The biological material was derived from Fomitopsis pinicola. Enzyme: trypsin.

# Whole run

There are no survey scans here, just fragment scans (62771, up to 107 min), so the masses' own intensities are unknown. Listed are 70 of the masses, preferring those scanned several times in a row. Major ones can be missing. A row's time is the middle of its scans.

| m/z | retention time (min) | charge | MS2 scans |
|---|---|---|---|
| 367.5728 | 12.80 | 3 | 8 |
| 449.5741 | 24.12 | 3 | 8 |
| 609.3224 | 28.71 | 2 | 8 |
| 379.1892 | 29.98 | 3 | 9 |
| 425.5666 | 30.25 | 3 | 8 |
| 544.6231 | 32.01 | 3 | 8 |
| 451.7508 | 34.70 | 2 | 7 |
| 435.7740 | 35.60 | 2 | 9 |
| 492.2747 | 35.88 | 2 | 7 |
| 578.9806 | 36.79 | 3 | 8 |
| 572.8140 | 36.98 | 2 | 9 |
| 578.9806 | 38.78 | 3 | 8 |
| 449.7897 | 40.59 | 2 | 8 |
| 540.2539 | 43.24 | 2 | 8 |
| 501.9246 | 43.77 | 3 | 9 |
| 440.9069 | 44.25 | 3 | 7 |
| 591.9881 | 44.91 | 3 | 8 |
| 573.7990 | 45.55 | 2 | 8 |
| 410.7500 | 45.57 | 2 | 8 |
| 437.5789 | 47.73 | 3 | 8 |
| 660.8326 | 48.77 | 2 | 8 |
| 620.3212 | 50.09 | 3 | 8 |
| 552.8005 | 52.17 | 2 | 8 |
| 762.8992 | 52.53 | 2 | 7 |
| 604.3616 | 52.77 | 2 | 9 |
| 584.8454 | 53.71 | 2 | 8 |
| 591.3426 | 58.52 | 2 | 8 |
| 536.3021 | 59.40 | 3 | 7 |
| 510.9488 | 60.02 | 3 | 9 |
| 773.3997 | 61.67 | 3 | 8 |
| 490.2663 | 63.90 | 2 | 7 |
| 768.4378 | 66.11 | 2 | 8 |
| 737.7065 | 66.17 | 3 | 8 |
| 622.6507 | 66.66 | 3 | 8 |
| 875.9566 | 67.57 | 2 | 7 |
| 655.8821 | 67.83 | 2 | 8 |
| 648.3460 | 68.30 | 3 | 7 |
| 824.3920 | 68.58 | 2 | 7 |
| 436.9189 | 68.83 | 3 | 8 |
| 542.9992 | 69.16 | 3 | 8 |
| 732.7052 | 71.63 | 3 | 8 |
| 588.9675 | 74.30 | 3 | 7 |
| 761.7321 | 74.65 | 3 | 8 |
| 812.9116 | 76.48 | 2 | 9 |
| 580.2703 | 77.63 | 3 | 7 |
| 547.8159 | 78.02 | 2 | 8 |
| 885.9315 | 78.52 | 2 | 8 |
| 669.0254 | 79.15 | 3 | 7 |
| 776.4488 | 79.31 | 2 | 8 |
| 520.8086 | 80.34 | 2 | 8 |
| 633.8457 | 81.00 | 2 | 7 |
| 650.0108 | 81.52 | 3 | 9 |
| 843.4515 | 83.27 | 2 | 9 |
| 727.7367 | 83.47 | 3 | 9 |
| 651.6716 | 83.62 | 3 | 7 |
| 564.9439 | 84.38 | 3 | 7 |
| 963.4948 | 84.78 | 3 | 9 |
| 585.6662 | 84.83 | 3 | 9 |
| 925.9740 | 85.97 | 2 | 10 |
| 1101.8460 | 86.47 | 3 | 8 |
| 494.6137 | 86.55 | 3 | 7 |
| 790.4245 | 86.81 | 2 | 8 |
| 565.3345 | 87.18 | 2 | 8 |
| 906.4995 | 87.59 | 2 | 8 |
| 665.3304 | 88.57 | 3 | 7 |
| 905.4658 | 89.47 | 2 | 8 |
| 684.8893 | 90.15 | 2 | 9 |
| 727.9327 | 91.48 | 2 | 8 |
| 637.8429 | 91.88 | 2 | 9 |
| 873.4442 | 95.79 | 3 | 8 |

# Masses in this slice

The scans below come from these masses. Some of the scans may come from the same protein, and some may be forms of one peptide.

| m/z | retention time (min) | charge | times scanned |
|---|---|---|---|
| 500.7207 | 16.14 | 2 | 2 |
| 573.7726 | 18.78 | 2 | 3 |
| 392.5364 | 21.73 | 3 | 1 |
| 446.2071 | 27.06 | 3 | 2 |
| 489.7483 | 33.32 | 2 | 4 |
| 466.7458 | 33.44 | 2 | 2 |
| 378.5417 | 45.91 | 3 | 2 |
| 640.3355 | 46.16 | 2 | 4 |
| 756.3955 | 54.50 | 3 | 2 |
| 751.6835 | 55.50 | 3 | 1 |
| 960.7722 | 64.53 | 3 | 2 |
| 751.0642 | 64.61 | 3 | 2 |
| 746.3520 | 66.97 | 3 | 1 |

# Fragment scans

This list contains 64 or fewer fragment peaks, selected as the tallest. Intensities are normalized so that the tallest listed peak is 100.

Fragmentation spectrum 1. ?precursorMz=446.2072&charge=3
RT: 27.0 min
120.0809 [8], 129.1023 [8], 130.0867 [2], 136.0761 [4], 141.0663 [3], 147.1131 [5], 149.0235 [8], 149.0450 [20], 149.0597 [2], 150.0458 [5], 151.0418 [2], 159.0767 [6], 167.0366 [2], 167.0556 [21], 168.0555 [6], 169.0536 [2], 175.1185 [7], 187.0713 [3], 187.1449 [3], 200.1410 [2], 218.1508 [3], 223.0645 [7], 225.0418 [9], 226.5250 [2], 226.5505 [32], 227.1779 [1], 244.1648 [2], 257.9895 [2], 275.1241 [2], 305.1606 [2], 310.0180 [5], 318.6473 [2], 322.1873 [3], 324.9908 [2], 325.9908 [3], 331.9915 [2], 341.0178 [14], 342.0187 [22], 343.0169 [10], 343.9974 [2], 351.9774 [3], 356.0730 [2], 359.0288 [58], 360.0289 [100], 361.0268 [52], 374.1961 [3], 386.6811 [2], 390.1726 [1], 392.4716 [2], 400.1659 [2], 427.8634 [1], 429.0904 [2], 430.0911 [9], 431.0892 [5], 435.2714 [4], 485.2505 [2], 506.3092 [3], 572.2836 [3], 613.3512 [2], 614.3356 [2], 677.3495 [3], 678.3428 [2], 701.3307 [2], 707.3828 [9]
Best hit: VHHFDESYFR, highly likely
What each peak is:
120.08 → imm. F
175.12 → y1+
136.08 → imm. Y
572.28 → y4+
322.19 → y2+
374.20 → b3+
318.65 → b5++
400.17 → y6-NH3++
485.25 → y3+
701.33 → y5+
305.16 → y2-NH3+

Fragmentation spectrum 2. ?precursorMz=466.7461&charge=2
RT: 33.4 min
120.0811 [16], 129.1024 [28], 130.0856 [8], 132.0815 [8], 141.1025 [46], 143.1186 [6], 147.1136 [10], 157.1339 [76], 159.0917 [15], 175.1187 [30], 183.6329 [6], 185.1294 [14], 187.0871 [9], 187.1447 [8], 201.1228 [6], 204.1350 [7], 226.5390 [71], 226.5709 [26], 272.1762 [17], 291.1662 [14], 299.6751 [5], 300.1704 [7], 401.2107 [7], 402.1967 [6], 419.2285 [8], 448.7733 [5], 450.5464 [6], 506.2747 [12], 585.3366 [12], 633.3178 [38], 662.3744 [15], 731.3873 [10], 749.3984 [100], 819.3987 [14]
Best hit: LWDVQSGK, almost certain
What each peak is:
633.32 → y6+
129.10 → y1-H2O+
272.18 → a2+
159.09 → imm. W
291.17 → y3+
819.40 → y7+
147.11 → y1+
419.23 → y4+
130.09 → y1-NH3+
300.17 → b2+
204.14 → y2+
401.21 → y4-H2O+
402.20 → y4-NH3+

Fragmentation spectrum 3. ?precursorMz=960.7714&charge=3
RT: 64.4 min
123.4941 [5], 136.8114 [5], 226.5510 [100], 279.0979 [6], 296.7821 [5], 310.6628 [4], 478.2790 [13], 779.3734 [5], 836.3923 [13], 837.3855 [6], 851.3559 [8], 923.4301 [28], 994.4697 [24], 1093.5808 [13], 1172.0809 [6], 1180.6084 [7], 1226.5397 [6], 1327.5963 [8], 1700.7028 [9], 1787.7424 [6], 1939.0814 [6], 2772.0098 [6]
Best hit: GHFGPVNTIAVSPNGDC[Carbamidomethyl]YASGGEDGFVR, highly likely
What each peak is:
923.43 → y9+
994.47 → y10+
1093.58 → b11+
478.28 → y4+
836.39 → y8+
1700.70 → y16+
1180.61 → b12+
1787.74 → y17+
779.37 → y7+

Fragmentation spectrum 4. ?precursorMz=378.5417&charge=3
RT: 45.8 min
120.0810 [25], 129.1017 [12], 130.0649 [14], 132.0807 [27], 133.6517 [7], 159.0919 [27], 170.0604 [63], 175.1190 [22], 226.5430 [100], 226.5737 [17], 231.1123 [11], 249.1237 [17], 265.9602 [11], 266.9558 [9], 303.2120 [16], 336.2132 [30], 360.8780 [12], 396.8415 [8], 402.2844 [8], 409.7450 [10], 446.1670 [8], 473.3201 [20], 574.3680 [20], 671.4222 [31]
Best hit: WEFPTAVKR, almost certain
What each peak is:
671.42 → y6+
336.21 → y6++
159.09 → imm. W
120.08 → imm. F
175.12 → y1+
574.37 → y5+
473.32 → y4+
303.21 → y2+
409.75 → y7++
402.28 → y3+

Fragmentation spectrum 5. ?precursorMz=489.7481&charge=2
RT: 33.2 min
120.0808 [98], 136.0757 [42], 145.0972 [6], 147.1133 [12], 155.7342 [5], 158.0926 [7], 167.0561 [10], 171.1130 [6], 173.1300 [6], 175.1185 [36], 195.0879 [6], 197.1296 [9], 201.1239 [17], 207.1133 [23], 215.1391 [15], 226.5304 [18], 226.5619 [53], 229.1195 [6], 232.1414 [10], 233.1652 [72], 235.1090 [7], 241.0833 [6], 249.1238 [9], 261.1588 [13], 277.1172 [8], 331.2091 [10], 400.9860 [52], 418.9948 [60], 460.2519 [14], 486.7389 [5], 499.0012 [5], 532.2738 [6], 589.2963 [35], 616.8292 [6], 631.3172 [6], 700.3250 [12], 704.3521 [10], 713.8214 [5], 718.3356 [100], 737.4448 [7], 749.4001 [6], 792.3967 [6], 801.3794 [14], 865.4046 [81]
Best hit: IFEEEVGR, almost certain
What each peak is:
718.34 → y6+
120.08 → imm. F
865.40 → y7+
233.17 → a2+
175.12 → y1+
589.30 → y5+
201.12 → int. EV-CO
460.25 → y4+
261.16 → b2+
700.33 → y6-H2O+
331.21 → y3+
232.14 → y2+
249.12 → int. FE-CO
277.12 → int. FE
158.09 → y1-NH3+
229.12 → int. EV

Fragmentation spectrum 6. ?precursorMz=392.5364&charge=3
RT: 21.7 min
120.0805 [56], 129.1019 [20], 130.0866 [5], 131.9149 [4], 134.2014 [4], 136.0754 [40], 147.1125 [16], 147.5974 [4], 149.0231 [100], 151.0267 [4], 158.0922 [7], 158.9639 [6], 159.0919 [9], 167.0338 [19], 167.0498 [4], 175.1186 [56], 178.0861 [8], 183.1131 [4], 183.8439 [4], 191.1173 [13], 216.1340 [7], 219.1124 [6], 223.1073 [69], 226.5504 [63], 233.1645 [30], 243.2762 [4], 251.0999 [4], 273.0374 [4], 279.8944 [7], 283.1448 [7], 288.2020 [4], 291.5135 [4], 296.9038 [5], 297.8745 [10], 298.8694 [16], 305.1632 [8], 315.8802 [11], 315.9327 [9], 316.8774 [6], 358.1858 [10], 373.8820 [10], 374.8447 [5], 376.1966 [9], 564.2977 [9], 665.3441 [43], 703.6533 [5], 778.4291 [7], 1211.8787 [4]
Best hit: SYFITSSKDK, highly likely
What each peak is:
223.11 → a2+
120.08 → imm. F
665.34 → y6+
136.08 → imm. Y
129.10 → y1-H2O+
147.11 → y1+
564.30 → y5+
778.43 → y7+
130.09 → y1-NH3+
251.10 → b2+

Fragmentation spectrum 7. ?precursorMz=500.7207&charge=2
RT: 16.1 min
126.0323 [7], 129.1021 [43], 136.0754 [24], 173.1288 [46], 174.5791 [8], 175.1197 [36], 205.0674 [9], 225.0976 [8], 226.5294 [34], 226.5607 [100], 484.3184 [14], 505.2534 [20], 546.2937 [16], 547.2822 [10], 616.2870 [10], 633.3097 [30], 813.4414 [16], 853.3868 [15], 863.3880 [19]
Best hit: M[Oxidation]GYQC[Carbamidomethyl]AVR, almost certain
What each peak is:
175.12 → y1+
633.31 → y5+
136.08 → imm. Y
505.25 → y4+
853.39 → y7+
616.29 → y5-NH3+
205.07 → b2+

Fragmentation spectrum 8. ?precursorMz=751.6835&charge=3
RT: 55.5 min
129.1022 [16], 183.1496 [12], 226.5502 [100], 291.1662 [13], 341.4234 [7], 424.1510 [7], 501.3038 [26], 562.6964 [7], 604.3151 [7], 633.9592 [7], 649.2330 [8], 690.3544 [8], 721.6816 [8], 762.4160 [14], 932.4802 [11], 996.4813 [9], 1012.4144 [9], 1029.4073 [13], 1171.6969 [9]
Best hit: EGDGTDQSKEPLSM[Oxidation]FNPIGSK, about even
What each peak is:
501.30 → y5+
129.10 → y1-H2O+
762.42 → y7+
291.17 → y3+
1029.41 → b10-H2O+
932.48 → y9-CH4SO+
996.48 → y9+

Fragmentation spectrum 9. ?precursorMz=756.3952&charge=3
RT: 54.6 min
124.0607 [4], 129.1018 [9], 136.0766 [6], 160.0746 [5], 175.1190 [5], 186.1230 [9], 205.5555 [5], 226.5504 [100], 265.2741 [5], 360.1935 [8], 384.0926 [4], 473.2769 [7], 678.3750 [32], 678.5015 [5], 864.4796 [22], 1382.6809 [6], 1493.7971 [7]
Best hit: GKPYVLLGGGQDAM[Oxidation]SVTTTSLR, about even
What each peak is:
678.38 → y6+
864.48 → y8+
186.12 → b2+
360.19 → int. PYV
473.28 → int. PYVL
1382.68 → y13+
136.08 → imm. Y
175.12 → y1+

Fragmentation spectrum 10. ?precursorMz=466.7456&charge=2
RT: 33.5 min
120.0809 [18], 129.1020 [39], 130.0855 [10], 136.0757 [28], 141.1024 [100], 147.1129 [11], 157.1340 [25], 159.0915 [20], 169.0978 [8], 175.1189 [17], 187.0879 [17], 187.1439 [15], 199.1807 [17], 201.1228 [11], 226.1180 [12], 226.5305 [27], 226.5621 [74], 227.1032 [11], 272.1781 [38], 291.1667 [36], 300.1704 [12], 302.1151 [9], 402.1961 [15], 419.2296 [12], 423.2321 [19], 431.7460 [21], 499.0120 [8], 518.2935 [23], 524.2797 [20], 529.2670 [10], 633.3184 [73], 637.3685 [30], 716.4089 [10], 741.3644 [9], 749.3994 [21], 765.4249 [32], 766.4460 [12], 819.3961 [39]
The same precursor as scan 2 and at about the same time. Shared peaks include that scan's b2+, y1+, y3+, y4+, y6+ and y7+.
Best hit: LWDVQSGK, almost certain
What each peak is:
633.32 → y6+
129.10 → y1-H2O+
819.40 → y7+
272.18 → a2+
291.17 → y3+
518.29 → y5+
159.09 → imm. W
402.20 → y4-NH3+
300.17 → b2+
419.23 → y4+
147.11 → y1+
130.09 → y1-NH3+
Probably mixed in: APQITTFR [z=2] - b2+ 169.10, y1+ 175.12, y3+ 423.23, y4+ 524.28, y5+ 637.37, y6+ 765.42

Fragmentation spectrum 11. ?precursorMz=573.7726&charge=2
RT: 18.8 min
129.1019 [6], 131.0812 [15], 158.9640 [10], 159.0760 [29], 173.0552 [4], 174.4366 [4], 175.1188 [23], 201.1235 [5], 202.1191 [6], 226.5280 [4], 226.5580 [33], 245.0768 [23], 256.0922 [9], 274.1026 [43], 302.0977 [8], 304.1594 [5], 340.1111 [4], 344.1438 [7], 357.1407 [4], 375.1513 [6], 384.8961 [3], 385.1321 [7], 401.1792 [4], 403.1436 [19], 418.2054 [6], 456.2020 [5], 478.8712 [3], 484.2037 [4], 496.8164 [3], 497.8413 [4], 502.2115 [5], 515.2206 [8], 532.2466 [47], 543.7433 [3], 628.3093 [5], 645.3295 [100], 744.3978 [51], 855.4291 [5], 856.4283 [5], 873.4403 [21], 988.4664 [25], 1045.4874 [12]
Best hit: TGDEVLNNER, almost certain
What each peak is:
645.33 → y5+
744.40 → y6+
532.25 → y4+
274.10 → b3+
159.08 → b2+
988.47 → y8+
175.12 → y1+
245.08 → int. DE
873.44 → y7+
403.14 → b4+
131.08 → a2+
1045.49 → y9+
256.09 → b3-H2O+
515.22 → y4-NH3+
302.10 → int. GDE
385.13 → b4-H2O+
344.14 → int. DEV
375.15 → a4+
418.21 → y3+
628.31 → y5-NH3+
304.16 → y2+
502.21 → b5+
856.43 → y7-H2O+ iso1
855.43 → y7-H2O+
401.18 → y3-NH3+
484.20 → b5-H2O+
173.06 → int. GD

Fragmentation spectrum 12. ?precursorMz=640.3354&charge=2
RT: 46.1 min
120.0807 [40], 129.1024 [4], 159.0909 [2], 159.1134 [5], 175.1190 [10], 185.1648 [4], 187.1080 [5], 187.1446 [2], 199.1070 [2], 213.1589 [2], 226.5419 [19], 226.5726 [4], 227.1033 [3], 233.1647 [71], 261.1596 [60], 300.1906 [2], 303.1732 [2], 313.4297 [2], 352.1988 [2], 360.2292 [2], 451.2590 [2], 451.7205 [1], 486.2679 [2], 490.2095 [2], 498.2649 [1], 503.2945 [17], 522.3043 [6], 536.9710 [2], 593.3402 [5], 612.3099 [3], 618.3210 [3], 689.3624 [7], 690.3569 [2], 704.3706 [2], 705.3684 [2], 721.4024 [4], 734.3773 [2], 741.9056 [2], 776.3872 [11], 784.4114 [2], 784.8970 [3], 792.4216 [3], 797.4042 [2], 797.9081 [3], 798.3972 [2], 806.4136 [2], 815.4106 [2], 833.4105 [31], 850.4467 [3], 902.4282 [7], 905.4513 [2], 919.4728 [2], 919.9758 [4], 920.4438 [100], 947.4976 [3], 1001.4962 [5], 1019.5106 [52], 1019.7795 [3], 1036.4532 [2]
Best hit: FLVSGSADNTLR, almost certain
What each peak is:
920.44 → y9+
233.16 → a2+
261.16 → b2+
1019.51 → y10+
120.08 → imm. F
833.41 → y8+
503.29 → y4+
776.39 → y7+
175.12 → y1+
689.36 → y6+
902.43 → y9-H2O+
159.11 → int. VS-CO
1001.50 → y10-H2O+
187.11 → int. VS
185.16 → int. LV-CO
618.32 → y5+
360.23 → b3+
486.27 → b5-H2O+
213.16 → int. LV
300.19 → int. LVS
451.72 → y9-H2O++

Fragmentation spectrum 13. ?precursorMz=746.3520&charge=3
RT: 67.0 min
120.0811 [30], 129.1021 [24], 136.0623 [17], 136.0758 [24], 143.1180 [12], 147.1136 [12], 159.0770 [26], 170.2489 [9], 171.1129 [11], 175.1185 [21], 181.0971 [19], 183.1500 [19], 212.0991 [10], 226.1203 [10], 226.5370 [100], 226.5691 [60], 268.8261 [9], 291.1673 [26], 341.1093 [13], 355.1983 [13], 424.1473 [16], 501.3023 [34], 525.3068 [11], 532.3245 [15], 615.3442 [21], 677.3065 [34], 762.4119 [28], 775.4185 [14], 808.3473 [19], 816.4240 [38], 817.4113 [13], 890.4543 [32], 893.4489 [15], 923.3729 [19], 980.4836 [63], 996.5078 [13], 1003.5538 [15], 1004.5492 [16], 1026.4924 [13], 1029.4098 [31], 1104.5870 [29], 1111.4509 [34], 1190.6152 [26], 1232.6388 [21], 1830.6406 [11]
Best hit: EGDGTDQSKEPLSMFNPIGSK, highly likely
What each peak is:
980.48 → y9+
501.30 → y5+
1029.41 → b10-H2O+
120.08 → imm. F
762.41 → y7+
1190.62 → y11+
159.08 → a2+
291.17 → y3+
129.10 → y1-H2O+
615.34 → y6+
893.45 → y8+
341.11 → b4-H2O+
355.20 → int. KEP
147.11 → y1+
Probably mixed in: IPSAVGYQPTLSTDMGGMQER [z=3] - y1+ 175.12, y6+ 677.31, y7+ 808.35, b8+ 816.42, y8+ 923.37, y10+ 1111.45

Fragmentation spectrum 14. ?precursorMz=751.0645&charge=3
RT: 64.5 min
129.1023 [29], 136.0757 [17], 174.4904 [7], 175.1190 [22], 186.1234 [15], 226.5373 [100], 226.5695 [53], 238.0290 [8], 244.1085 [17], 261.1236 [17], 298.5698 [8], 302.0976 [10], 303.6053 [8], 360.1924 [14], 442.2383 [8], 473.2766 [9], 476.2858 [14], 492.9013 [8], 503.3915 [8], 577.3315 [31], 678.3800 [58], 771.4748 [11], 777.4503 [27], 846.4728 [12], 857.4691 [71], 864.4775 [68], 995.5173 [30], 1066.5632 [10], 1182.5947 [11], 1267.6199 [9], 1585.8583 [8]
Best hit: GKPYVLLGGGQDAMSVTTTSLR, highly likely
What each peak is:
864.48 → y8+
678.38 → y6+
577.33 → y5+
995.52 → y9+
777.45 → y7+
175.12 → y1+
136.08 → imm. Y
261.12 → int. PY
186.12 → b2+
360.19 → int. PYV
476.29 → y4+
846.47 → y8-H2O+
771.47 → b7+
1066.56 → y10+
473.28 → int. PYVL

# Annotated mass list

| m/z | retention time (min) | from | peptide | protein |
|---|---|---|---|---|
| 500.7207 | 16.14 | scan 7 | M[Oxidation]GYQC[Carbamidomethyl]AVR | TIF34 |
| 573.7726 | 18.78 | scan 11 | TGDEVLNNER | TIF34 |
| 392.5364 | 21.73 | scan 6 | SYFITSSKDK | TIF34 |
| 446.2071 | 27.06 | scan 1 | VHHFDESYFR | TIF34 |
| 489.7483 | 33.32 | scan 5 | IFEEEVGR | TIF34 |
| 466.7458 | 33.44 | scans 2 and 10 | LWDVQSGK | TIF34 |
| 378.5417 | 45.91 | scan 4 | WEFPTAVKR | TIF34 |
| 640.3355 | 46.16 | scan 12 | FLVSGSADNTLR | TIF34 |
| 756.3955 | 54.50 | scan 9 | GKPYVLLGGGQDAM[Oxidation]SVTTTSLR (uncertain) | TIF34, if the peptide is right |
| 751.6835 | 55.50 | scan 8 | EGDGTDQSKEPLSM[Oxidation]FNPIGSK (uncertain) | TIF34, if the peptide is right |
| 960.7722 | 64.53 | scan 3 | GHFGPVNTIAVSPNGDC[Carbamidomethyl]YASGGEDGFVR | TIF34 |
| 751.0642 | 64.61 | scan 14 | GKPYVLLGGGQDAMSVTTTSLR | TIF34 |
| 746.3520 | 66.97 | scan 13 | EGDGTDQSKEPLSMFNPIGSK | TIF34 |

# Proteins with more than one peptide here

- Scans 1, 2, 3, 4, 5, 6, 7, 10, 11, 12, 13 and 14: 11 peptides of Eukaryotic translation initiation factor 3 subunit I (TIF34, S8EPW0, Fomitopsis schrenkii). These scans cover residues 74-93, 98-106, 124-131, 138-158, 187-196, 212-221, 251-272, 284-291 and 294-331 of its 342 residues. Scans 8 and 9 may belong here too.